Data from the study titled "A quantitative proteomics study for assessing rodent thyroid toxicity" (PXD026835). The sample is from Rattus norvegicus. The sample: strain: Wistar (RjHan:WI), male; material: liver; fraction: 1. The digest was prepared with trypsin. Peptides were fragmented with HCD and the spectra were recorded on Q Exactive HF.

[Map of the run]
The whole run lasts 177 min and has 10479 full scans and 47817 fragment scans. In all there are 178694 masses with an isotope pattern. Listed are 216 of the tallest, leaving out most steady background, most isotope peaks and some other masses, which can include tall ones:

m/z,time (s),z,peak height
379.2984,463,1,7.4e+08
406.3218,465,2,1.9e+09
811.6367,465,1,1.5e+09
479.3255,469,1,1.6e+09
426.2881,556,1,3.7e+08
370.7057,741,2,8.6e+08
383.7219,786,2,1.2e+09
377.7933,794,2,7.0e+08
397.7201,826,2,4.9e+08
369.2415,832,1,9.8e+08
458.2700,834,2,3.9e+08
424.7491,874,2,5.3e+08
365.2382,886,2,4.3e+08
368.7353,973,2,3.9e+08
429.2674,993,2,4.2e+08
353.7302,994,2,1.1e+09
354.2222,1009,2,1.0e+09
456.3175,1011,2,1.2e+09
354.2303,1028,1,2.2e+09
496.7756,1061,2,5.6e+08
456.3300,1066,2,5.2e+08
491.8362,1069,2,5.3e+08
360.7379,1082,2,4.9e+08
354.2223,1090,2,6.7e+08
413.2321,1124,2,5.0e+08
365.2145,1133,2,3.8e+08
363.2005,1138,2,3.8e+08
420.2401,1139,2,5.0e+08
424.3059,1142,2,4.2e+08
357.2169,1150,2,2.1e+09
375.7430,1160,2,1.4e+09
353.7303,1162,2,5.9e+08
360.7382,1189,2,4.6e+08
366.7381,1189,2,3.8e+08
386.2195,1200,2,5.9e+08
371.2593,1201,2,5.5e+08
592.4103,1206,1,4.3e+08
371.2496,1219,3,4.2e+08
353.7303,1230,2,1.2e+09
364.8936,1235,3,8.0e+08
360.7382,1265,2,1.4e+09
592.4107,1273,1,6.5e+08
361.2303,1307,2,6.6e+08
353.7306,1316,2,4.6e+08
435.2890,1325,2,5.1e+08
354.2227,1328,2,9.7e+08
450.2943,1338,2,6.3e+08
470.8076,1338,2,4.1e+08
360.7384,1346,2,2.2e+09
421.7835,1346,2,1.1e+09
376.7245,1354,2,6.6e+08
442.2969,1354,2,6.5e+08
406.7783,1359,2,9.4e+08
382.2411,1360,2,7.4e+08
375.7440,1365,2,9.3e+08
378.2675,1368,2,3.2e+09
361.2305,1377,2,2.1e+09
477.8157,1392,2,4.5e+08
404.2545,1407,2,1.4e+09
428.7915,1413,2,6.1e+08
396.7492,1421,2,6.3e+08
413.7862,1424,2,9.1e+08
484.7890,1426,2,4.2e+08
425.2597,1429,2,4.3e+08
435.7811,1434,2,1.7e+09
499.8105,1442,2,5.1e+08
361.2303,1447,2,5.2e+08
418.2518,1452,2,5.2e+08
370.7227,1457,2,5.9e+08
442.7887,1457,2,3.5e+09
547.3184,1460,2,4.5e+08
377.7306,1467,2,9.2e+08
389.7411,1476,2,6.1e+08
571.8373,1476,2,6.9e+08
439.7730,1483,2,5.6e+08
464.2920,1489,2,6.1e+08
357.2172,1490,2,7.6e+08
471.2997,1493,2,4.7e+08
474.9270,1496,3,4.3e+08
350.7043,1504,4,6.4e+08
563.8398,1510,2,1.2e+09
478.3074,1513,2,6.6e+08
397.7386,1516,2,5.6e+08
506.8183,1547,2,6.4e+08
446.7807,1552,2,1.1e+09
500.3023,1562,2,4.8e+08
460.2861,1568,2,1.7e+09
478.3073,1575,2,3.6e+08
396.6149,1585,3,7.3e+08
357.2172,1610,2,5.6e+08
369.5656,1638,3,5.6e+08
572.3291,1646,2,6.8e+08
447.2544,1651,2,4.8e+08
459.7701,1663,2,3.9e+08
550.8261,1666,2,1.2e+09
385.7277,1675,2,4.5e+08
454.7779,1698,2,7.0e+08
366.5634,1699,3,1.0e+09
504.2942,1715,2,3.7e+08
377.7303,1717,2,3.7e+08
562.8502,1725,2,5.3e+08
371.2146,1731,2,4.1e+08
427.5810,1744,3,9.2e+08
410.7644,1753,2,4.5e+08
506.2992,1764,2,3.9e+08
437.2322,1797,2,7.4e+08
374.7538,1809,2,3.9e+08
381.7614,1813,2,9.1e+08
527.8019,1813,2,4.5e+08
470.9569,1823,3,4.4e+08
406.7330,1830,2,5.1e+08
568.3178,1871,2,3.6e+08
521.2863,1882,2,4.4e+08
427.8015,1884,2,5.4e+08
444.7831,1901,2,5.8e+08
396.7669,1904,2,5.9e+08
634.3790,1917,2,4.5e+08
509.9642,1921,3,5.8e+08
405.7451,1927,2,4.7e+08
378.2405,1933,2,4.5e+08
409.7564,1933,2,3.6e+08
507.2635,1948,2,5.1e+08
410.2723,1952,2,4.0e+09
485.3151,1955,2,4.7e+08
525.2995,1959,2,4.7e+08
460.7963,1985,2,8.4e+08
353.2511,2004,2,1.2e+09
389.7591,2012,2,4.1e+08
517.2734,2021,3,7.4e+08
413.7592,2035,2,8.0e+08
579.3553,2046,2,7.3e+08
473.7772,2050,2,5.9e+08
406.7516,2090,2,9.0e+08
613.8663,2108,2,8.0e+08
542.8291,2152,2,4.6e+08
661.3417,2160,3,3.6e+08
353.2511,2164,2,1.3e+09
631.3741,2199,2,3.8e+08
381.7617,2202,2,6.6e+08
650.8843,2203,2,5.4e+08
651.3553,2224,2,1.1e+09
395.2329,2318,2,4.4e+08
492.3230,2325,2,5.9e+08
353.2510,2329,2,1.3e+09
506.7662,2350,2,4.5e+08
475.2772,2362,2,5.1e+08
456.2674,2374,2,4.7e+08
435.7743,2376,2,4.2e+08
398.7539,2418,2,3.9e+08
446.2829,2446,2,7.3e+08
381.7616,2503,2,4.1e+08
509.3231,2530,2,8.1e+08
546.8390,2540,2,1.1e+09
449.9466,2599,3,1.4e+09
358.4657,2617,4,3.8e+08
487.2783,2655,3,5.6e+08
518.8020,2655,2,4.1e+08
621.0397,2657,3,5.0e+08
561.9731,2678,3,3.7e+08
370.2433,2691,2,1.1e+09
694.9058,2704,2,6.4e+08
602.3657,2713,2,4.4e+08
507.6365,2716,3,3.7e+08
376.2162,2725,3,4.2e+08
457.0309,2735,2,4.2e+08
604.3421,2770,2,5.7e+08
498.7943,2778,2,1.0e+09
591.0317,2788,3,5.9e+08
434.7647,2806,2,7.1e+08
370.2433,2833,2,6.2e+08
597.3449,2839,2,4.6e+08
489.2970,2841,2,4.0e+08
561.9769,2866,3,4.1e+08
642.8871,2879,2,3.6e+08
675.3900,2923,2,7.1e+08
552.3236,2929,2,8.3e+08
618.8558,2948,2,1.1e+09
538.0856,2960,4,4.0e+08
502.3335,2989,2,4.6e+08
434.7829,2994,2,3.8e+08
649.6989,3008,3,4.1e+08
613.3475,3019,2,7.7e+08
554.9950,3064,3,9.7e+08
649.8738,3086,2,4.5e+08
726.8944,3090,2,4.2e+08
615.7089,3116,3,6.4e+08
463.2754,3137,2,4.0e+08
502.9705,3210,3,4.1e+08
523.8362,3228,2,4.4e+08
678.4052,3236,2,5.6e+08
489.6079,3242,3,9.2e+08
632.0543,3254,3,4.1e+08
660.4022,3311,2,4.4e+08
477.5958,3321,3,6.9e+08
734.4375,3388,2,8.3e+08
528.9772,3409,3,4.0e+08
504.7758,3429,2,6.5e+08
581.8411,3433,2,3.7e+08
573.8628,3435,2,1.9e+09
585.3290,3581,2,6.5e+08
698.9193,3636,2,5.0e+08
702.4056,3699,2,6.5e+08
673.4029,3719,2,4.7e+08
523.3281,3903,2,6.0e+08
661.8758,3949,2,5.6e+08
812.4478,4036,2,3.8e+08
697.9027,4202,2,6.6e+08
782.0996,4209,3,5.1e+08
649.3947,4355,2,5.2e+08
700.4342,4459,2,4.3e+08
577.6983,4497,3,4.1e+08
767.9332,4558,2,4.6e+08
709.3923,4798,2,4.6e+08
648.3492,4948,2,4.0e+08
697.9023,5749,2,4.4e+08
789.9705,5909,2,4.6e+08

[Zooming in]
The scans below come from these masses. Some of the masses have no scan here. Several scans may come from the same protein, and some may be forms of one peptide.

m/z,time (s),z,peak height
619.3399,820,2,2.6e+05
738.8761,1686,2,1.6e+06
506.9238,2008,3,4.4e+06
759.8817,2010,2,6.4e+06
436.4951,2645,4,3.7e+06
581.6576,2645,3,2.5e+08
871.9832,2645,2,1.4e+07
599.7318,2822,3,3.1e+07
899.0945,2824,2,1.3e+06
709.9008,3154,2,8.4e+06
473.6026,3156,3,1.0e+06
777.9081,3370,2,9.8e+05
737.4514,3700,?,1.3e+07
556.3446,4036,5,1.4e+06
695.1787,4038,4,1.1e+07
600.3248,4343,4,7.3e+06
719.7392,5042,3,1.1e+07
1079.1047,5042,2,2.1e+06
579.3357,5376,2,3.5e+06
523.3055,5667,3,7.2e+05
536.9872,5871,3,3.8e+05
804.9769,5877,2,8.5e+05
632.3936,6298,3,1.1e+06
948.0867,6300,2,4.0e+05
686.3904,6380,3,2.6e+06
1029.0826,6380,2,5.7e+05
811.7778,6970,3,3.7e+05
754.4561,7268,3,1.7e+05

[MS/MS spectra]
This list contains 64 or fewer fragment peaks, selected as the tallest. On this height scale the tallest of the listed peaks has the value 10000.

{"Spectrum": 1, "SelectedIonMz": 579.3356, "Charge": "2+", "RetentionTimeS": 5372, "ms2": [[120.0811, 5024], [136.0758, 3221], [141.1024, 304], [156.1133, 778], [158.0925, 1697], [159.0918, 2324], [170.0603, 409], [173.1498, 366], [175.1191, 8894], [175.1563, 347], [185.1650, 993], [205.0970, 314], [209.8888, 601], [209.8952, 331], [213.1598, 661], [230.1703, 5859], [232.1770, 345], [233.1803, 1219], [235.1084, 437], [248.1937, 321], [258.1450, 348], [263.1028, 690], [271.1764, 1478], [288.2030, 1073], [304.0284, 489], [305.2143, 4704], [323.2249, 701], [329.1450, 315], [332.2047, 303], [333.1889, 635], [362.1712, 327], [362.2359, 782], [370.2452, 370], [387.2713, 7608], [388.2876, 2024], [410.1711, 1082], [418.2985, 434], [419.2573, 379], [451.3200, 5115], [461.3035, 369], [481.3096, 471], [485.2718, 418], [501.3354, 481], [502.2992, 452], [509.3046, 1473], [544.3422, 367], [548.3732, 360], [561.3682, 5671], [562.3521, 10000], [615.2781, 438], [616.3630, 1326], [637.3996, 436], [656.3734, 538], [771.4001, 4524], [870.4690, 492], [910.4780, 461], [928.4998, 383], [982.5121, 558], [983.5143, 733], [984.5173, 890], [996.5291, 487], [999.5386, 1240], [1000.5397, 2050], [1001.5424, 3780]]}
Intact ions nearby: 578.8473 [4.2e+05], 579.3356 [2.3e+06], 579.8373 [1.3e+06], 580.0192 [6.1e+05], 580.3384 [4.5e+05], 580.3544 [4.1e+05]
Suggested sequence: [TMTpro]-GFFDVLR (0.99)
From: Dehydrogenase/reductase (SDR family) member 7 (Dhrs7l1, Q6I7R1)
Peak labels:
mz,ion
175.1191,y1 +R
288.2030,y2 +L
387.2713,y3 +V
502.2992,y4 +D
362.2359,b1 +[TMTpro]-G
509.3046,b2 +F
656.3734,b3 +F
771.4001,b4 +D
870.4690,b5 +V
158.0925,y1-NH3
271.1764,y2-NH3
370.2452,y3-NH3
485.2718,y4-NH3
481.3096,a2
362.1712,int FDV
410.1711,int FFD
120.0811,immonium F
305.2143,cleaved tag

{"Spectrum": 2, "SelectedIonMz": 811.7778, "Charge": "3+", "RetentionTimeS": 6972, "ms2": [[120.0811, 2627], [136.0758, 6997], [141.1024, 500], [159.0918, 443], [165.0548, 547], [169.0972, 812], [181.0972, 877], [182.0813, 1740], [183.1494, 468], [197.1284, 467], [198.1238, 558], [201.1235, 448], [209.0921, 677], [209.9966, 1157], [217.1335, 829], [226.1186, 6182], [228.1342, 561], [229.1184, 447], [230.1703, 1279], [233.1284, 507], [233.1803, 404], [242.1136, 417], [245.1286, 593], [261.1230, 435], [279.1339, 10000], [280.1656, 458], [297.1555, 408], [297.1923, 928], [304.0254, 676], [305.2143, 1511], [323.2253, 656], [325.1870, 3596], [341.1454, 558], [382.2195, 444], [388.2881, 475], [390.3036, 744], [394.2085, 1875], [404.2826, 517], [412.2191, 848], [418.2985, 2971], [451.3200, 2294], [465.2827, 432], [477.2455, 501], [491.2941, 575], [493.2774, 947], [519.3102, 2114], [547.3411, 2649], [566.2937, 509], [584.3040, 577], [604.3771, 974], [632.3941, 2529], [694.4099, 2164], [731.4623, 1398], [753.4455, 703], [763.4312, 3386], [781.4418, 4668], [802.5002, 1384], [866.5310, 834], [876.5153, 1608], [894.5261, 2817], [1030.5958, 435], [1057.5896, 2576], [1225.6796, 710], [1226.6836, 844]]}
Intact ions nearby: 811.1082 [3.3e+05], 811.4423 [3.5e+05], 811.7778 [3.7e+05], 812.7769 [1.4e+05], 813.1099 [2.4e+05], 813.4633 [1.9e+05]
Suggested sequence: not identified

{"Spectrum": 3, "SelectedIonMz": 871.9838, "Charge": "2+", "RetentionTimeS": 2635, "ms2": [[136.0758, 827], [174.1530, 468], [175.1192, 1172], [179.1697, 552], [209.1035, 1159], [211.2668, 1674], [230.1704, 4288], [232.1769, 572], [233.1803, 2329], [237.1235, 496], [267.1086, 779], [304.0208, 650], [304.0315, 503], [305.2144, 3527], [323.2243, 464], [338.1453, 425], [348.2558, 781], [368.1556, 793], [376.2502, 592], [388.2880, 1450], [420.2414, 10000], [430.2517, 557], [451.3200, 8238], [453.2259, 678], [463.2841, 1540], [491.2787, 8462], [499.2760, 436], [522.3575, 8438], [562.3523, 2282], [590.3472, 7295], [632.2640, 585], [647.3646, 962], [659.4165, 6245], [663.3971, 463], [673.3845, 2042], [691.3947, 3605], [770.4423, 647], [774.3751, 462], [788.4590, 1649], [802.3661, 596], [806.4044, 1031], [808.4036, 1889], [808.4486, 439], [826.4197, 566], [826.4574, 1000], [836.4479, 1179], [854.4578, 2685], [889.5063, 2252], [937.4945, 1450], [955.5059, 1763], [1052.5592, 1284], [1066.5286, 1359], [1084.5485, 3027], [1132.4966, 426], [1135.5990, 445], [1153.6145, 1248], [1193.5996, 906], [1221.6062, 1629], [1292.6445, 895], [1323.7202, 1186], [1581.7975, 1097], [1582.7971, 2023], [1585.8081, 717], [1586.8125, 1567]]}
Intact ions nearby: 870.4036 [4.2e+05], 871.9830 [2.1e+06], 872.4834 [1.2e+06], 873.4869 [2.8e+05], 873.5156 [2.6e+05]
Suggested sequence: [TMTpro]-DAVTYTEHAK[TMTpro] (0.99)
From: Histone H4 (H4c2, P62804)
Peak labels:
mz,ion
451.3200,y1 +K[TMTpro]
522.3575,y2 +A
659.4165,y3 +H
788.4590,y4 +E
889.5063,y5 +T
1153.6145,y7 +TY
1323.7202,y9 +AV
420.2414,b1 +[TMTpro]-D
491.2787,b2 +A
590.3472,b3 +V
691.3947,b4 +T
854.4578,b5 +Y
955.5059,b6 +T
1084.5485,b7 +E
1221.6062,b8 +H
1292.6445,b9 +A
770.4423,y4-H2O
1135.5990,y7-H2O
673.3845,b4-H2O
836.4479,b5-H2O
937.4945,b6-H2O
1066.5286,b7-H2O
463.2841,a2
562.3523,a3
663.3971,a4
826.4574,a5
209.1035,int HA
267.1086,int EH
338.1453,int EHA
368.1556,int TEH
136.0758,immonium Y
305.2144,cleaved tag

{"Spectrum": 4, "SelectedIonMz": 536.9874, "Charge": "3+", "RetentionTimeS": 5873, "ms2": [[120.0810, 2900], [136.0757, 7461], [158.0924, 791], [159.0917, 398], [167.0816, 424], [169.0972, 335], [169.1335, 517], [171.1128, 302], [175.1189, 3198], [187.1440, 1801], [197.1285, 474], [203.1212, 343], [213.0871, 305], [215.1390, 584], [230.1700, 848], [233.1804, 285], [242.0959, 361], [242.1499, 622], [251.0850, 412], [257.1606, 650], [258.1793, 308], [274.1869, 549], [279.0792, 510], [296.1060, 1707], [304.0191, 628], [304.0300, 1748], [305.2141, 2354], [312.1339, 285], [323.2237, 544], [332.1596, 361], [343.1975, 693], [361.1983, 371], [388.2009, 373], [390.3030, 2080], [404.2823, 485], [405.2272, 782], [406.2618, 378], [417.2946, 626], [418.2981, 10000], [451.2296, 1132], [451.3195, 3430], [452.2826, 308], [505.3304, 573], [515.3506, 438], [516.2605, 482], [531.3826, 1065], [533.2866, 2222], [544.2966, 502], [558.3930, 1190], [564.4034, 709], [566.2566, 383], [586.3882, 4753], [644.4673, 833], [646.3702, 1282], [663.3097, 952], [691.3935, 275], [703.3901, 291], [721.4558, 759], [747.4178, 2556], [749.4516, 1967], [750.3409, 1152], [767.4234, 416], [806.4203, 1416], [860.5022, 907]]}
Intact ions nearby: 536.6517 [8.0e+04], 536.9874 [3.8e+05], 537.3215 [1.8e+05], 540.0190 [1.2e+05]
Suggested sequence: [TMTpro]-LPAYLTIQMVR (0.99)
From: Ubiquitin carboxyl-terminal hydrolase (Usp14, Q5U2N2)
Peak labels:
mz,ion
175.1189,y1 +R
274.1869,y2 +V
405.2272,y3 +M
533.2866,y4 +Q
646.3702,y5 +I
747.4178,y6 +T
860.5022,y7 +L
418.2981,b1 +[TMTpro]-L
515.3506,b2 +P
586.3882,b3 +A
749.4516,b4 +Y
158.0924,y1-NH3
257.1606,y2-NH3
388.2009,y3-NH3
516.2605,y4-NH3
390.3030,a1
558.3930,a3
721.4558,a4
169.0972,int PA
187.1440,int LT-CO
197.1285,int LT-H2O
215.1390,int LT
242.1499,int IQ
332.1596,int PAY
343.1975,int TIQ
136.0757,immonium Y
305.2141,cleaved tag

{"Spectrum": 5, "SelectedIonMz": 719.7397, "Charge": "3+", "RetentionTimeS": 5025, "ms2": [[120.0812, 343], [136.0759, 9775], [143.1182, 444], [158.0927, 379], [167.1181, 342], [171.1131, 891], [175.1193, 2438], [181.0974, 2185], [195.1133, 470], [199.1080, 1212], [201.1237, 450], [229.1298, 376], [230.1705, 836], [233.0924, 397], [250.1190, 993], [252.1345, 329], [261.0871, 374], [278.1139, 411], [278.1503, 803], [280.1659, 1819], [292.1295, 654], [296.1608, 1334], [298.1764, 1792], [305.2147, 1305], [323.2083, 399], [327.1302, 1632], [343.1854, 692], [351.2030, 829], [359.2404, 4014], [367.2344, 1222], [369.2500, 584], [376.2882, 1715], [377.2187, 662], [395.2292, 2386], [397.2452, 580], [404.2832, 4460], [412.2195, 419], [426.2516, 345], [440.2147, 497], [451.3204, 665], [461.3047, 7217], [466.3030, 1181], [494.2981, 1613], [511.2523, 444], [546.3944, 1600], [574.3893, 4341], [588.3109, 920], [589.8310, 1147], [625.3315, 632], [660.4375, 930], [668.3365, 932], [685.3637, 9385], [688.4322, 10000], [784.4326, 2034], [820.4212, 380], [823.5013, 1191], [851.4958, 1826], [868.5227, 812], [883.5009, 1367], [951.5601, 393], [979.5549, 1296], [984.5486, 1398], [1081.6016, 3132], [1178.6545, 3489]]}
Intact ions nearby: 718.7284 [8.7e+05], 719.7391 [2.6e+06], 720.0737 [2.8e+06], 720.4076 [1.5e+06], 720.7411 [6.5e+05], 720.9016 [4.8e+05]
Suggested sequence: [TMTpro]-VGINYQPPTVVPGGDLAR (0.99)
From: Tubulin alpha-1C chain (Tuba1c, Q6AYZ1)
Peak labels:
mz,ion
175.1193,y1 +R
359.2404,y3 +LA
588.3109,y6 +GGD
685.3637,y7 +P
343.1854,y7^2
784.4326,y8 +V
883.5009,y9 +V
984.5486,y10 +T
1081.6016,y11 +P
1178.6545,y12 +P
589.8310,y12^2
404.2832,b1 +[TMTpro]-V
461.3047,b2 +G
574.3893,b3 +I
688.4322,b4 +N
851.4958,b5 +Y
979.5549,b6 +Q
158.0927,y1-NH3
229.1298,y2-NH3
668.3365,y7-NH3
376.2882,a1
546.3944,a3
660.4375,a4
823.5013,a5
951.5601,a6
143.1182,int GI-CO
167.1181,int PP-CO
171.1131,int GI
181.0974,int PT-H2O
195.1133,int PP
199.1080,int PT
201.1237,int TV
250.1190,int NY-CO
278.1139,int NY
278.1503,int PPT-H2O
280.1659,int PTV-H2O
292.1295,int YQ
296.1608,int PPT
298.1764,int PTV
327.1302,int PGGD
395.2292,int PPTV
397.2452,int PTVV
440.2147,int PGGDL
494.2981,int PPTVV
511.2523,int PGGDLA
136.0759,immonium Y
305.2147,cleaved tag

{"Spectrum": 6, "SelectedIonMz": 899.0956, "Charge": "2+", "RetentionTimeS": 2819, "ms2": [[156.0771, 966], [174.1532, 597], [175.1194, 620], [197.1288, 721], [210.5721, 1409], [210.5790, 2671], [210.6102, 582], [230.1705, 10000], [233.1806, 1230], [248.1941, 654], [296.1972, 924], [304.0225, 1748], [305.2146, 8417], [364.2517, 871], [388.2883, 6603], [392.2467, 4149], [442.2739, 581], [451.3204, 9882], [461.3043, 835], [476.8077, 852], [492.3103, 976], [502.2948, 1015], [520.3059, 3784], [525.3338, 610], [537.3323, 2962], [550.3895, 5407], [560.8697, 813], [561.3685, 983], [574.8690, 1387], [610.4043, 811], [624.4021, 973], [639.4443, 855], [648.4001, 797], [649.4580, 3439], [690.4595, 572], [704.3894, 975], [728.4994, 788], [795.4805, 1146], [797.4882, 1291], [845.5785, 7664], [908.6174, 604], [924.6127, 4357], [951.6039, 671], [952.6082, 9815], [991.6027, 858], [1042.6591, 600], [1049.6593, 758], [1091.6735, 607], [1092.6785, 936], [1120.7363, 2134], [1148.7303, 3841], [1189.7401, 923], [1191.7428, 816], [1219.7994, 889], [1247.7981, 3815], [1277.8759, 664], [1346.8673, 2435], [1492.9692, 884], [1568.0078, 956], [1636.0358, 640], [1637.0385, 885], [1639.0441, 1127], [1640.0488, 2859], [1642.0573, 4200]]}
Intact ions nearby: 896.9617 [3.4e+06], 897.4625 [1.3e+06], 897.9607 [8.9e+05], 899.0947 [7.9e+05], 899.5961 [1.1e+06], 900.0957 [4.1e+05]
Suggested sequence: [TMTpro]-SQK[TMTpro]PVVVK[TMTpro] (0.99)
From: Large ribosomal subunit protein eL28 (Rpl28l4, A0ABK0LYR3)
Peak labels:
mz,ion
451.3204,y1 +K[TMTpro]
550.3895,y2 +V
649.4580,y3 +V
845.5785,y5 +PV
1277.8759,y6 +K[TMTpro]
639.4443,y6^2
392.2467,b1 +[TMTpro]-S
520.3059,b2 +Q
952.6082,b3 +K[TMTpro]
1049.6593,b4 +P
525.3338,b4^2
1148.7303,b5 +V
574.8690,b5^2
1247.7981,b6 +V
624.4021,b6^2
1346.8673,b7 +V
502.2948,b2-H2O
364.2517,a1
492.3103,a2
924.6127,a3
1120.7363,a5
1219.7994,a6
197.1288,int PV
296.1972,int PVV
561.3685,int QK[TMTpro]
728.4994,int K[TMTpro]PVV
305.2146,cleaved tag

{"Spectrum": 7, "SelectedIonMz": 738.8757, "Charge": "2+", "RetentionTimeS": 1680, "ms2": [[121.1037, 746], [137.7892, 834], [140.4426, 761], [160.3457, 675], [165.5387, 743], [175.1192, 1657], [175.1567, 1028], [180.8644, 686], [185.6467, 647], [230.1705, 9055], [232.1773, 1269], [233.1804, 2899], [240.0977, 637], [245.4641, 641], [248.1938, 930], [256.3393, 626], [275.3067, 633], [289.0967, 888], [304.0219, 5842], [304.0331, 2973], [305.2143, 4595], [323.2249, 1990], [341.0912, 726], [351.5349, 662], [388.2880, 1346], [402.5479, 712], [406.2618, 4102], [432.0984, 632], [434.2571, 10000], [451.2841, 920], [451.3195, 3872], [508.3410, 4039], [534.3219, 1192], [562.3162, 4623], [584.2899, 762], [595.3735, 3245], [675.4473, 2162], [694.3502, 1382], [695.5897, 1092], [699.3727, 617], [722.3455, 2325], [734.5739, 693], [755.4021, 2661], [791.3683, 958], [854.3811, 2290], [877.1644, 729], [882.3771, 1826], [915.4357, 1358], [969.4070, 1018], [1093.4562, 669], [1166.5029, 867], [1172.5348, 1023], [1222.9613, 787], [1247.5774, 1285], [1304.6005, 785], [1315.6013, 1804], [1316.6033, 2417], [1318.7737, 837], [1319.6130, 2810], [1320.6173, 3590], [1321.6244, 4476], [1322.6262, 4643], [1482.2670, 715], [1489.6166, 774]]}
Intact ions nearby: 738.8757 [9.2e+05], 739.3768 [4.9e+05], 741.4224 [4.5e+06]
Suggested sequence: [TMTpro]-EQC[Carbamidomethyl]C[Carbamidomethyl]SGK[TMTpro] (0.99)
From: Oxysterol-binding protein (Osbp, D4A9D8)
Peak labels:
mz,ion
451.3195,y1 +K[TMTpro]
508.3410,y2 +G
595.3735,y3 +S
755.4021,y4 +C[Carbamidomethyl]
915.4357,y5 +C[Carbamidomethyl]
434.2571,b1 +[TMTpro]-E
562.3162,b2 +Q
722.3455,b3 +C[Carbamidomethyl]
882.3771,b4 +C[Carbamidomethyl]
969.4070,b5 +S
406.2618,a1
534.3219,a2
694.3502,a3
854.3811,a4
305.2143,cleaved tag

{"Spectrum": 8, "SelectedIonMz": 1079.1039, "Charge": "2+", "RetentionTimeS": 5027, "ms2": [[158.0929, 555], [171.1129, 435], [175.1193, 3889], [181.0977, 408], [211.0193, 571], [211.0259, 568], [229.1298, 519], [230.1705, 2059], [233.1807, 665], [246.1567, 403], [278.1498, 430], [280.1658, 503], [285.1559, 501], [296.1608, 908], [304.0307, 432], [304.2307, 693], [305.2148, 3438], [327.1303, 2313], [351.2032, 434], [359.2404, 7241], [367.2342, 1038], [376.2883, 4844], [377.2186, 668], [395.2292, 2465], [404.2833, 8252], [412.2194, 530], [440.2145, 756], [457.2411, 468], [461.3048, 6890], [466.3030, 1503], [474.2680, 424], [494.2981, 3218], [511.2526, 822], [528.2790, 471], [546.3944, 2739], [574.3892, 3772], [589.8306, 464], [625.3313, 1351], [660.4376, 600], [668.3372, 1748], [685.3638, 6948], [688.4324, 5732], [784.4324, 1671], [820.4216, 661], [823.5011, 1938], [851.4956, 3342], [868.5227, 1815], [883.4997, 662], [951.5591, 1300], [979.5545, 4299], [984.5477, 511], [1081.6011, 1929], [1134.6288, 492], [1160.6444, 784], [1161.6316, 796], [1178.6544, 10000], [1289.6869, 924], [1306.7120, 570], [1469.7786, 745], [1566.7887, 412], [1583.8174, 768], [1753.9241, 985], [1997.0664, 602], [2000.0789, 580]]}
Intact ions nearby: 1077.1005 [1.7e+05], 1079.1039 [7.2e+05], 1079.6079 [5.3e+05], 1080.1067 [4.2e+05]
The same neutral mass as scan 5, in a different charge state and at about the same time. Shared peaks include that scan's y3, y7, y8, y9, y10, y11, y12 and y12^2.
Suggested sequence: [TMTpro]-VGINYQPPTVVPGGDLAR (0.99)
From: Tubulin alpha-1C chain (Tuba1c, Q6AYZ1)
Peak labels:
mz,ion
175.1193,y1 +R
246.1567,y2 +A
359.2404,y3 +L
474.2680,y4 +D
685.3638,y7 +PGG
784.4324,y8 +V
883.4997,y9 +V
984.5477,y10 +T
1081.6011,y11 +P
1178.6544,y12 +P
589.8306,y12^2
1306.7120,y13 +Q
1469.7786,y14 +Y
1583.8174,y15 +N
1753.9241,y17 +GI
404.2833,b1 +[TMTpro]-V
461.3048,b2 +G
574.3892,b3 +I
688.4324,b4 +N
851.4956,b5 +Y
979.5545,b6 +Q
158.0929,y1-NH3
229.1298,y2-NH3
457.2411,y4-NH3
668.3372,y7-NH3
1160.6444,y12-H2O
1161.6316,y12-NH3
1289.6869,y13-NH3
1566.7887,y15-NH3
376.2883,a1
546.3944,a3
660.4376,a4
823.5011,a5
951.5591,a6
171.1129,int GI
278.1498,int PPT-H2O
285.1559,int GIN
296.1608,int PPT
327.1303,int PGGD
395.2292,int PPTV
440.2145,int PGGDL
494.2981,int PPTVV
511.2526,int PGGDLA
305.2148,cleaved tag

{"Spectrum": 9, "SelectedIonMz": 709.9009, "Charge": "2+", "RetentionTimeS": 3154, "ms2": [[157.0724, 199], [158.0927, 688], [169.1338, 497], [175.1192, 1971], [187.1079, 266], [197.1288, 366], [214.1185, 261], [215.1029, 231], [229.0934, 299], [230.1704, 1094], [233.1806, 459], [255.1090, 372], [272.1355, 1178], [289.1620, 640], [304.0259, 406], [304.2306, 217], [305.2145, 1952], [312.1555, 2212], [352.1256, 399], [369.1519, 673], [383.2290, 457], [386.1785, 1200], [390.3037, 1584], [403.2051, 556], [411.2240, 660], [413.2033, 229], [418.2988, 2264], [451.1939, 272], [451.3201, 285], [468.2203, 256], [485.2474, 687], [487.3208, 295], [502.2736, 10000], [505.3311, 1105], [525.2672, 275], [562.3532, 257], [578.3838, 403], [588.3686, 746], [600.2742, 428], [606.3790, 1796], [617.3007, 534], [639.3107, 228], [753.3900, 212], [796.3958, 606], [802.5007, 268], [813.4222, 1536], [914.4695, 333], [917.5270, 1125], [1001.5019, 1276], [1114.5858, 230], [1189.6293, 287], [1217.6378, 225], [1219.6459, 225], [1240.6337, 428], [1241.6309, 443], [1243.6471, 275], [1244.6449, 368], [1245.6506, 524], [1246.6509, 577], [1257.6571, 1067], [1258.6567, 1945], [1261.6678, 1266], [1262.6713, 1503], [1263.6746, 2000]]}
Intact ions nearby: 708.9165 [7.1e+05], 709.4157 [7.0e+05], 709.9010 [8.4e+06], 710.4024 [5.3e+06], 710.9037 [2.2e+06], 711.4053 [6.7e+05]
Suggested sequence: [TMTpro]-ISTPVDVNNR (0.99)
From: T-complex protein 1 subunit gamma (Cct3, Q6P502)
Peak labels:
mz,ion
175.1192,y1 +R
289.1620,y2 +N
403.2051,y3 +N
502.2736,y4 +V
617.3007,y5 +D
813.4222,y7 +PV
914.4695,y8 +T
1001.5019,y9 +S
418.2988,b1 +[TMTpro]-I
505.3311,b2 +S
606.3790,b3 +T
802.5007,b5 +PV
917.5270,b6 +D
158.0927,y1-NH3
272.1355,y2-NH3
386.1785,y3-NH3
485.2474,y4-NH3
600.2742,y5-NH3
796.3958,y7-NH3
487.3208,b2-H2O
588.3686,b3-H2O
390.3037,a1
578.3838,a3
169.1338,int PV-CO
187.1079,int VD-CO
197.1288,int PV
214.1185,int VN
215.1029,int VD
229.0934,int NN
312.1555,int PVD
411.2240,int PVDV
413.2033,int TPVD
525.2672,int PVDVN
639.3107,int PVDVNN
305.2145,cleaved tag

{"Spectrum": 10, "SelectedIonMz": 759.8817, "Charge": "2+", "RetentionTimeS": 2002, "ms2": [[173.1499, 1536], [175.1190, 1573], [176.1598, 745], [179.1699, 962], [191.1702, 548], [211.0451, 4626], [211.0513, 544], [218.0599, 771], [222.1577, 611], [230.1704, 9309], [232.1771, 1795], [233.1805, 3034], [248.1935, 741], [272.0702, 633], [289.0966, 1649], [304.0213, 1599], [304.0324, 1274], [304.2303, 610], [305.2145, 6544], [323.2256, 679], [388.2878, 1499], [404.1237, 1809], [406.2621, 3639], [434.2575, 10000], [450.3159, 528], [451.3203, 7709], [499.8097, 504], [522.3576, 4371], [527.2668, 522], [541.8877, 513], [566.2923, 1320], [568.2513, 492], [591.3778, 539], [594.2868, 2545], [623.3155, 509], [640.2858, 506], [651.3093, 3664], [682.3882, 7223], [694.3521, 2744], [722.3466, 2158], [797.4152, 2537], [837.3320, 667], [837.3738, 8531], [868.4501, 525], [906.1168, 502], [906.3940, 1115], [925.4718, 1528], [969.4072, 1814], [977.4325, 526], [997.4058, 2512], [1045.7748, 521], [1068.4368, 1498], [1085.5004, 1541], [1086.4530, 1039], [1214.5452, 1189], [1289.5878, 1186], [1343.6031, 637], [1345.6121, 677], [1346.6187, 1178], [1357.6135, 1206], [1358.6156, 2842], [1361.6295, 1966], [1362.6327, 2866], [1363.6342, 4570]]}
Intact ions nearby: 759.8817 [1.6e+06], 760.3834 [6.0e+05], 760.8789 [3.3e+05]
Suggested sequence: [TMTpro]-EC[Carbamidomethyl]GADC[Carbamidomethyl]AK[TMTpro] (0.99)
From: N-acetylneuraminate-9-phosphate synthase (Nans, A0A8I6GKW3)
Peak labels:
mz,ion
451.3203,y1 +K[TMTpro]
522.3576,y2 +A
682.3882,y3 +C[Carbamidomethyl]
797.4152,y4 +D
868.4501,y5 +A
925.4718,y6 +G
1085.5004,y7 +C[Carbamidomethyl]
434.2575,b1 +[TMTpro]-E
594.2868,b2 +C[Carbamidomethyl]
651.3093,b3 +G
722.3466,b4 +A
837.3738,b5 +D
997.4058,b6 +C[Carbamidomethyl]
1068.4368,b7 +A
406.2621,a1
566.2923,a2
623.3155,a3
694.3521,a4
969.4072,a6
218.0599,int C[Carbamidomethyl]G
289.0966,int C[Carbamidomethyl]GA
404.1237,int C[Carbamidomethyl]GAD
305.2145,cleaved tag

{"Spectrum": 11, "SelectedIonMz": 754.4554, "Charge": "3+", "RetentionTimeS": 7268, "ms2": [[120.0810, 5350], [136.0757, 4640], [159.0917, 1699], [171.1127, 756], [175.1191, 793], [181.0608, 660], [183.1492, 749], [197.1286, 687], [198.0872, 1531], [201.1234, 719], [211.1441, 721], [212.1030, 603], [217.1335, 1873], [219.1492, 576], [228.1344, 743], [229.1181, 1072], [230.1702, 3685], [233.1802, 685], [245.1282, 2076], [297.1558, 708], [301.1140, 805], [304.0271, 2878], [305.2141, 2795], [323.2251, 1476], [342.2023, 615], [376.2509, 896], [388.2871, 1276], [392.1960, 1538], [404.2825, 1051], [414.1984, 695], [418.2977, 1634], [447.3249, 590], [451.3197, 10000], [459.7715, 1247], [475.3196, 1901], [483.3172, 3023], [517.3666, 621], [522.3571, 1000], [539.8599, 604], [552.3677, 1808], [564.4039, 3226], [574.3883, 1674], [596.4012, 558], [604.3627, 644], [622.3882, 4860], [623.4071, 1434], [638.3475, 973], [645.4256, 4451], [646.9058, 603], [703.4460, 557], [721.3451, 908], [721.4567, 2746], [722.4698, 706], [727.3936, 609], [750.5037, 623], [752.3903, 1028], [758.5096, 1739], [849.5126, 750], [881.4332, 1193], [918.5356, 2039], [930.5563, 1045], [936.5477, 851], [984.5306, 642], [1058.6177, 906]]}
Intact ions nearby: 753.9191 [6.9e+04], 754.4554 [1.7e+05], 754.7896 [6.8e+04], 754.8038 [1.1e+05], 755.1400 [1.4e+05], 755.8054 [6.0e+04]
Suggested sequence: [TMTpro]-GIFVQSVLPFFVATK[TMTpro] (0.98)
From: Very-long-chain 3-oxoacyl-CoA reductase (Hsd17b12, Q6P7R8)
Peak labels:
mz,ion
451.3197,y1 +K[TMTpro]
552.3677,y2 +T
623.4071,y3 +A
722.4698,y4 +V
475.3196,b2 +[TMTpro]-GI
622.3882,b3 +F
721.4567,b4 +V
849.5126,b5 +Q
936.5477,b6 +S
703.4460,b4-H2O
918.5356,b6-H2O
447.3249,a2
392.1960,int PFF
120.0810,immonium F
305.2141,cleaved tag
Probable co-eluting peptide: [TMTpro]-IGVAIGDQILDLSVIK[TMTpro], 3+, precursor 754.80. Ions: y2 564.4039, b3 574.3883, b4 645.4256, y4 750.5037, b5 758.5096, b7 930.5563, b8 1058.6177

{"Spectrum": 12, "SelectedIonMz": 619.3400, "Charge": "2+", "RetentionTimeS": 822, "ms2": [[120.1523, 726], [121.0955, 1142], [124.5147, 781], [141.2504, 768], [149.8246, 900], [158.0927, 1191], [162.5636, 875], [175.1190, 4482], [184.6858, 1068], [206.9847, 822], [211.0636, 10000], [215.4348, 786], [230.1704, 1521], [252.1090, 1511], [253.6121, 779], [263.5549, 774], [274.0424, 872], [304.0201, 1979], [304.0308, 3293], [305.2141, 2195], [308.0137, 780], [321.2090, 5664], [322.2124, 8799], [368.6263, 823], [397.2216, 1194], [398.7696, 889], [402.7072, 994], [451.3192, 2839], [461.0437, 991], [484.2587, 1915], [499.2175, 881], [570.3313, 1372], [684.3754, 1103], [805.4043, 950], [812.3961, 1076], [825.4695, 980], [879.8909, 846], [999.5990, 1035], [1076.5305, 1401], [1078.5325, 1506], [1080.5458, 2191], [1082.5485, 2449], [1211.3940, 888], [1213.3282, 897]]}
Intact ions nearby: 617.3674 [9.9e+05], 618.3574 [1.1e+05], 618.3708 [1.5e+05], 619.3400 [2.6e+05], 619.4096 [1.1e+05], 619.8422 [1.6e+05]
Suggested sequence: [TMTpro]-QHNHLER (0.50)
From: Oxysterol-binding protein (Osbp, D4A9D8), if the peptide is right
Peak labels:
mz,ion
175.1190,y1 +R
805.4043,y6
570.3313,b2 +[TMTpro]-QH
684.3754,b3 +N
158.0927,y1-NH3
402.7072,b4-NH3^2
305.2141,cleaved tag

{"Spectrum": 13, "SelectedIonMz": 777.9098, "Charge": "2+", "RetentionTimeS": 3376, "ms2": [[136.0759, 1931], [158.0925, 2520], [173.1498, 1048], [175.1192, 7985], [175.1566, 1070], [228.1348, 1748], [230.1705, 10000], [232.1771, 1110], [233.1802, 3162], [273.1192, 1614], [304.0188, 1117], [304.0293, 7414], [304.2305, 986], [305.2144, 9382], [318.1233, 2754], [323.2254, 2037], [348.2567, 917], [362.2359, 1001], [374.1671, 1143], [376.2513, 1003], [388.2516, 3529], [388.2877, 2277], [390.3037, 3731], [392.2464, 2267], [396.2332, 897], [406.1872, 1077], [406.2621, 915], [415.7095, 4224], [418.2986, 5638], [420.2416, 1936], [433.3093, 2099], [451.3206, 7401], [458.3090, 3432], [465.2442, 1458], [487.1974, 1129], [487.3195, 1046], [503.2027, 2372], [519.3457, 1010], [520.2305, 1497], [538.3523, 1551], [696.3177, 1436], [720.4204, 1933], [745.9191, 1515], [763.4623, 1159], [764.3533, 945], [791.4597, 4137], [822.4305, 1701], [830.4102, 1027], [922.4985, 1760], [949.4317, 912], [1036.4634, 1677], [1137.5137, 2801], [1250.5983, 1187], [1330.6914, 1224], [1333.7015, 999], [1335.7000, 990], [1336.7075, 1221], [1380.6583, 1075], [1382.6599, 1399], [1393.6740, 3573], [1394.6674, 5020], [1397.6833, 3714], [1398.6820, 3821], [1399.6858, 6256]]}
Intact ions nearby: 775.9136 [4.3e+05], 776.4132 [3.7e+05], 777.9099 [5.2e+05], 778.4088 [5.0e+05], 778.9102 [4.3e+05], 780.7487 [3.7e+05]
Suggested sequence: [TMTpro]-ITSNAMINAC[Carbamidomethyl]R (0.99)
From: Oxysterol-binding protein (Osbp, D4A9D8)
Peak labels:
mz,ion
175.1192,y1 +R
406.1872,y3 +AC[Carbamidomethyl]
520.2305,y4 +N
764.3533,y6 +MI
949.4317,y8 +NA
1036.4634,y9 +S
1137.5137,y10 +T
418.2986,b1 +[TMTpro]-I
519.3457,b2 +T
720.4204,b4 +SN
791.4597,b5 +A
922.4985,b6 +M
158.0925,y1-NH3
318.1233,y2-NH3
503.2027,y4-NH3
374.1671,y6-NH3^2
390.3037,a1
763.4623,a5
273.1192,int SNA
305.2144,cleaved tag

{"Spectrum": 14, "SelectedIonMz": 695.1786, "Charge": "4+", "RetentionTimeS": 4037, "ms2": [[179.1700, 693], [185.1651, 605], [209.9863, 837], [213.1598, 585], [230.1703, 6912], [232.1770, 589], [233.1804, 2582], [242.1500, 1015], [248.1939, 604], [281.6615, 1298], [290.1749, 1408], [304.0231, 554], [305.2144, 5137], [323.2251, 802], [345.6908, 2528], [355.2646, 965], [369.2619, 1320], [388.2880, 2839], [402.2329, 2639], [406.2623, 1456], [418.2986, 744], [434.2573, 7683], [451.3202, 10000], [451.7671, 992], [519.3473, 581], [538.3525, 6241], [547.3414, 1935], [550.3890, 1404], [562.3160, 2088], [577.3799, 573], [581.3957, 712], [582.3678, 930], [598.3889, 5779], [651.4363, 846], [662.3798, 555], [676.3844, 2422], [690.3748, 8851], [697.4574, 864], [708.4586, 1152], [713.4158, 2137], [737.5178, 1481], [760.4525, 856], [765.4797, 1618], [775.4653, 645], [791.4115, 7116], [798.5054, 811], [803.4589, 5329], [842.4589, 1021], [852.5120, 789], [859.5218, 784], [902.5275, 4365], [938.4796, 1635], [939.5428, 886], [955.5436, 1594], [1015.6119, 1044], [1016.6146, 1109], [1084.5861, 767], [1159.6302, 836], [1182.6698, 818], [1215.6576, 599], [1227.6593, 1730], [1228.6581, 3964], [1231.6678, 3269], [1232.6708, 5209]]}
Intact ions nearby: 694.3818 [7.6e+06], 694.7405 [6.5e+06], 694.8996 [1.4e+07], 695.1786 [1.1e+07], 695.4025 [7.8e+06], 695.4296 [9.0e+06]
Suggested sequence: [TMTpro]-K[TMTpro]PTLDK[TMTpro]PSAETFVK[TMTpro] (0.90)
From: Very-long-chain 3-oxoacyl-CoA reductase (Hsd17b12, Q6P7R8)
Peak labels:
mz,ion
451.3202,y1 +K[TMTpro]
550.3890,y2 +V
697.4574,y3 +F
798.5054,y4 +T
1182.6698,y8
737.5178,b1 +[TMTpro]-K[TMTpro]
369.2619,b1^2
582.3678,b5^2
305.2144,cleaved tag

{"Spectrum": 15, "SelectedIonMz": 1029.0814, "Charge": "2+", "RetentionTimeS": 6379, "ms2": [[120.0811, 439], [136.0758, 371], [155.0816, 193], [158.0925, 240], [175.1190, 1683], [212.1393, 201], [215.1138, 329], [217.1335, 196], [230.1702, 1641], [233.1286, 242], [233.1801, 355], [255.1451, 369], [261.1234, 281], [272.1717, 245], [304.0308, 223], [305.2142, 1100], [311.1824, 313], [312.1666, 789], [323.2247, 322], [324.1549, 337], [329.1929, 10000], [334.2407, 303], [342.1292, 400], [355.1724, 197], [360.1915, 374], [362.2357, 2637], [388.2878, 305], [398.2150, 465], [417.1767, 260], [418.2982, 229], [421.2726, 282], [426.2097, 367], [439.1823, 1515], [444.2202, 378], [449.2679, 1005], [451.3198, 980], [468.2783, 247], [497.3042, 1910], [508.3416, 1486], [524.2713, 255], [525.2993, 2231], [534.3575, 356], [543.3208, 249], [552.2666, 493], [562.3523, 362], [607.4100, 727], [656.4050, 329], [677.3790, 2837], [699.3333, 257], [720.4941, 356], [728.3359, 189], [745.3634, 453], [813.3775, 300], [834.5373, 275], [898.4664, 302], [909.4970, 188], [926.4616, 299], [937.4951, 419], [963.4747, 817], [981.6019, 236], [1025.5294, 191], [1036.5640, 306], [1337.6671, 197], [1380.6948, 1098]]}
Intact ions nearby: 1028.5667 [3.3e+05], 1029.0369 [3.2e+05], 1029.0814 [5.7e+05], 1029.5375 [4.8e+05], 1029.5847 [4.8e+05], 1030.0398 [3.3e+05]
Suggested sequence: [TMTpro]-GYPPEDIFNLVGK[TMTpro] (0.99)
From: N-acetylneuraminate-9-phosphate synthase (Nans, A0A8I6GKW3)
Peak labels:
mz,ion
451.3198,y1 +K[TMTpro]
508.3416,y2 +G
607.4100,y3 +V
720.4941,y4 +L
834.5373,y5 +N
981.6019,y6 +F
362.2357,b1 +[TMTpro]-G
525.2993,b2 +Y
963.4747,b6
1337.6671,b9 +IFN
334.2407,a1
497.3042,a2
324.1549,int PPE
342.1292,int PED
439.1823,int PPED
552.2666,int PPEDI
699.3333,int PPEDIF
120.0811,immonium F
136.0758,immonium Y
305.2142,cleaved tag

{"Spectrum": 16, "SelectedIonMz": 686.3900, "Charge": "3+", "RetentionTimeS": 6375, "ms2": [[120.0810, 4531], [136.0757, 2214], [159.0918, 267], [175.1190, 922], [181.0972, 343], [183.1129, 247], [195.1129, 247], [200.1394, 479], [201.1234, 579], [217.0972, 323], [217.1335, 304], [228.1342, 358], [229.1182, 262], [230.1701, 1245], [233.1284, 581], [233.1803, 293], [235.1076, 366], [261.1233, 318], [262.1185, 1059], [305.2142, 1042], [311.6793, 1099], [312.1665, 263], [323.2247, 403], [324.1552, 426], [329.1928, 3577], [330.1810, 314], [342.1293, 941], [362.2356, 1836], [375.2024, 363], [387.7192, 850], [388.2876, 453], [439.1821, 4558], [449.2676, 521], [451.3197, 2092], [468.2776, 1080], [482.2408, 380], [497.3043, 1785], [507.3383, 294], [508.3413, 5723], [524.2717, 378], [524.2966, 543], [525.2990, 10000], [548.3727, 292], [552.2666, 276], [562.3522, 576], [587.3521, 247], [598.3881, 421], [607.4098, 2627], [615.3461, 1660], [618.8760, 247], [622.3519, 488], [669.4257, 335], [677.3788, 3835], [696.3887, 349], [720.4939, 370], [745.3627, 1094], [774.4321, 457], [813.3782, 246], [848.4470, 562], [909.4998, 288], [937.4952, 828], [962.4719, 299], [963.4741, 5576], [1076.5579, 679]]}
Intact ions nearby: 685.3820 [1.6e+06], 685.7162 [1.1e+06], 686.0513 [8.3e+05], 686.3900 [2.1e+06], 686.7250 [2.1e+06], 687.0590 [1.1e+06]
Same neutral mass as scan 15, in a different charge state and at about the same time. Shared peaks include scan 15's b1, b2, b6, y1, y2, y3 and y4.
Suggested sequence: [TMTpro]-GYPPEDIFNLVGK[TMTpro] (0.99)
From: N-acetylneuraminate-9-phosphate synthase (Nans, A0A8I6GKW3)
Peak labels:
mz,ion
451.3197,y1 +K[TMTpro]
508.3413,y2 +G
607.4098,y3 +V
720.4939,y4 +L
362.2356,b1 +[TMTpro]-G
525.2990,b2 +Y
622.3519,b3 +P
848.4470,b5 +PE
963.4741,b6 +D
1076.5579,b7 +I
497.3043,a2
195.1129,int PP
200.1394,int NL-CO
201.1234,int DI-CO
228.1342,int NL
229.1182,int DI
233.1284,int YP-CO
261.1233,int YP
262.1185,int FN
324.1552,int PPE
342.1293,int PED
375.2024,int IFN
439.1821,int PPED
552.2666,int PPEDI
120.0810,immonium F
136.0757,immonium Y
305.2142,cleaved tag

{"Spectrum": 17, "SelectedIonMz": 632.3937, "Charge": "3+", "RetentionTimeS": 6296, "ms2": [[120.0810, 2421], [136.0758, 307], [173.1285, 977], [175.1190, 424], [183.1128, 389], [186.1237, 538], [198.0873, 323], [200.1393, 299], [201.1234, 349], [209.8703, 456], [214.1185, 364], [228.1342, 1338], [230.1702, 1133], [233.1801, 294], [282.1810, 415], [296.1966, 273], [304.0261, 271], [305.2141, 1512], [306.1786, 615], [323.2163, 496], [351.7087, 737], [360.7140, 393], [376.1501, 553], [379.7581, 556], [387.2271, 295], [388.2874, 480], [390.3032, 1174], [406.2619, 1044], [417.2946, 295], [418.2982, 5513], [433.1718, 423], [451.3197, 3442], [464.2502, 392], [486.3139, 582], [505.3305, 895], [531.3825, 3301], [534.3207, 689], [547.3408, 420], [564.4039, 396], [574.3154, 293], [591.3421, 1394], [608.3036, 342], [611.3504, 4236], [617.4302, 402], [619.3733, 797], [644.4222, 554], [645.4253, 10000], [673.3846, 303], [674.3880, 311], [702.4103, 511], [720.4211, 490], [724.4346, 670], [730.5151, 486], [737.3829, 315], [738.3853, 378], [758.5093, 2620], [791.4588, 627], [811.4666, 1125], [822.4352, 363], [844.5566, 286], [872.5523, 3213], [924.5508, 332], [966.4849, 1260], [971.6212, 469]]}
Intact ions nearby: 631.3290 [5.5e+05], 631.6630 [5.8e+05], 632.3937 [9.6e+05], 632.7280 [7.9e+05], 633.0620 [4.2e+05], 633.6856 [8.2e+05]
Suggested sequence: [TMTpro]-LININVLSIC[Carbamidomethyl]K[TMTpro] (0.99)
From: Very-long-chain 3-oxoacyl-CoA reductase (Hsd17b12, Q6P7R8)
Peak labels:
mz,ion
451.3197,y1 +K[TMTpro]
611.3504,y2 +C[Carbamidomethyl]
306.1786,y2^2
724.4346,y3 +I
811.4666,y4 +S
924.5508,y5 +L
418.2982,b1 +[TMTpro]-L
531.3825,b2 +I
645.4253,b3 +N
758.5093,b4 +I
872.5523,b5 +N
971.6212,b6 +V
674.3880,y9-NH3^2
390.3032,a1
617.4302,a3
730.5151,a4
844.5566,a5
173.1285,int LS-CO
183.1128,int LS-H2O
186.1237,int NV-CO
200.1393,int IN-CO
201.1234,int LS
214.1185,int NV
228.1342,int IN
305.2141,cleaved tag

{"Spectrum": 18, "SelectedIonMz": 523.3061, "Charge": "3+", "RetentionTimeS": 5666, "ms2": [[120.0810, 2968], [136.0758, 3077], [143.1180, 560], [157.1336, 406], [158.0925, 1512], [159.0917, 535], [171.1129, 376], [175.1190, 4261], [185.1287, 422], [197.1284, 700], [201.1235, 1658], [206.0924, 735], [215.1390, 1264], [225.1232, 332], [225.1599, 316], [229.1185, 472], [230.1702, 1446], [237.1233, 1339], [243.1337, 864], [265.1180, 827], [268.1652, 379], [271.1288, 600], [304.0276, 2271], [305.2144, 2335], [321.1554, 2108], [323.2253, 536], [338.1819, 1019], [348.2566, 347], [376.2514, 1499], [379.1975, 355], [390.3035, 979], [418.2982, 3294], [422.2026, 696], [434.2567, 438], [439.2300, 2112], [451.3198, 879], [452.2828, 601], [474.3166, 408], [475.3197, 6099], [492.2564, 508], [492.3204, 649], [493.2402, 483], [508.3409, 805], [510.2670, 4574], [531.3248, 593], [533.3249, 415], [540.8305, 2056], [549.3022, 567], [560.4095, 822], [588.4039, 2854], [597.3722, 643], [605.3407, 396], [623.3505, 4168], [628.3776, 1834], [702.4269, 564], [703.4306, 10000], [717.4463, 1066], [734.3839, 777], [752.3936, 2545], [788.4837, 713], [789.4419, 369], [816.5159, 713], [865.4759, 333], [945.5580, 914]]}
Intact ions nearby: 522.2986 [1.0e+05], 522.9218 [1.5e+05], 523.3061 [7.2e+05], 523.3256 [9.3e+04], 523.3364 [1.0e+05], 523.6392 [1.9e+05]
Suggested sequence: [TMTpro]-LGLDIEIATYR (0.99)
Peak labels:
mz,ion
175.1190,y1 +R
338.1819,y2 +Y
439.2300,y3 +T
510.2670,y4 +A
623.3505,y5 +I
752.3936,y6 +E
865.4759,y7 +I
418.2982,b1 +[TMTpro]-L
475.3197,b2 +G
588.4039,b3 +L
703.4306,b4 +D
816.5159,b5 +I
945.5580,b6 +E
158.0925,y1-NH3
321.1554,y2-NH3
422.2026,y3-NH3
492.2564,y4-H2O
493.2402,y4-NH3
605.3407,y5-H2O
734.3839,y6-H2O
390.3035,a1
560.4095,a3
143.1180,int GL-CO
157.1336,int IA-CO
171.1129,int GL
185.1287,int IA
201.1235,int LD-CO
215.1390,int IE-CO
225.1232,int IE-H2O
229.1185,int LD
237.1233,int TY-CO
243.1337,int IE
265.1180,int TY
136.0758,immonium Y
305.2144,cleaved tag

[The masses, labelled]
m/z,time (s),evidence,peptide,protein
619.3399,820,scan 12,[TMTpro]-QHNHLER (uncertain),"Osbp, if the peptide is right"
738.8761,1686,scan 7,[TMTpro]-EQC[Carbamidomethyl]C[Carbamidomethyl]SGK[TMTpro],Osbp
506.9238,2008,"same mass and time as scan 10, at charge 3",[TMTpro]-EC[Carbamidomethyl]GADC[Carbamidomethyl]AK[TMTpro],Nans
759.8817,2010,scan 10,[TMTpro]-EC[Carbamidomethyl]GADC[Carbamidomethyl]AK[TMTpro],Nans
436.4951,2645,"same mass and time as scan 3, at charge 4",[TMTpro]-DAVTYTEHAK[TMTpro],H4c2
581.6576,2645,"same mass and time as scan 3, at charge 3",[TMTpro]-DAVTYTEHAK[TMTpro],H4c2
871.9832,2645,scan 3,[TMTpro]-DAVTYTEHAK[TMTpro],H4c2
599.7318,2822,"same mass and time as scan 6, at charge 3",[TMTpro]-SQK[TMTpro]PVVVK[TMTpro],Rpl28l4
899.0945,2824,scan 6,[TMTpro]-SQK[TMTpro]PVVVK[TMTpro],Rpl28l4
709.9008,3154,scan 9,[TMTpro]-ISTPVDVNNR,Cct3
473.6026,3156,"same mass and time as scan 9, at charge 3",[TMTpro]-ISTPVDVNNR,Cct3
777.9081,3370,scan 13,[TMTpro]-ITSNAMINAC[Carbamidomethyl]R,Osbp
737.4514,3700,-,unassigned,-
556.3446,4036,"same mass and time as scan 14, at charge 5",[TMTpro]-K[TMTpro]PTLDK[TMTpro]PSAETFVK[TMTpro],Hsd17b12
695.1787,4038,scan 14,[TMTpro]-K[TMTpro]PTLDK[TMTpro]PSAETFVK[TMTpro],Hsd17b12
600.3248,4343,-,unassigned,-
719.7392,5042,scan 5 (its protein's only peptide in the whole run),[TMTpro]-VGINYQPPTVVPGGDLAR,Tuba1c (rests on one peptide)
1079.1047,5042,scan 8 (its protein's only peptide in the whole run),[TMTpro]-VGINYQPPTVVPGGDLAR,Tuba1c (rests on one peptide)
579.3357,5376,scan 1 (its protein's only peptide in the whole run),[TMTpro]-GFFDVLR,Dhrs7l1 (rests on one peptide)
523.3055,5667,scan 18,[TMTpro]-LGLDIEIATYR,-
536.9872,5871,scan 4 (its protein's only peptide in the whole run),[TMTpro]-LPAYLTIQMVR,Usp14 (rests on one peptide)
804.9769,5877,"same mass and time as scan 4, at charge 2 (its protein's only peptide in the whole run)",[TMTpro]-LPAYLTIQMVR,Usp14 (rests on one peptide)
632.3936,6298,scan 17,[TMTpro]-LININVLSIC[Carbamidomethyl]K[TMTpro],Hsd17b12
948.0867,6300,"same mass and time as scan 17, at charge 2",[TMTpro]-LININVLSIC[Carbamidomethyl]K[TMTpro],Hsd17b12
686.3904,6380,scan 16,[TMTpro]-GYPPEDIFNLVGK[TMTpro],Nans
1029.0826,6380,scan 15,[TMTpro]-GYPPEDIFNLVGK[TMTpro],Nans
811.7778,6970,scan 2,unassigned,-
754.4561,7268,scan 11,[TMTpro]-GIFVQSVLPFFVATK[TMTpro],Hsd17b12

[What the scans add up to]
- Scans 7 and 13: 2 peptides of Oxysterol-binding protein (Osbp, D4A9D8). These scans cover residues 265-275 and 339-345 of its 805 residues. Scan 12 may belong here too.
- Scans 10, 15 and 16: 2 peptides of N-acetylneuraminate-9-phosphate synthase (Nans, A0A8I6GKW3). These scans cover residues 45-52 and 321-333 of its 363 residues.
- Scans 11, 14 and 17: 3 peptides of Very-long-chain 3-oxoacyl-CoA reductase (Hsd17b12, Q6P7R8). These scans cover residues 157-167, 224-238 and 244-257 of its 312 residues.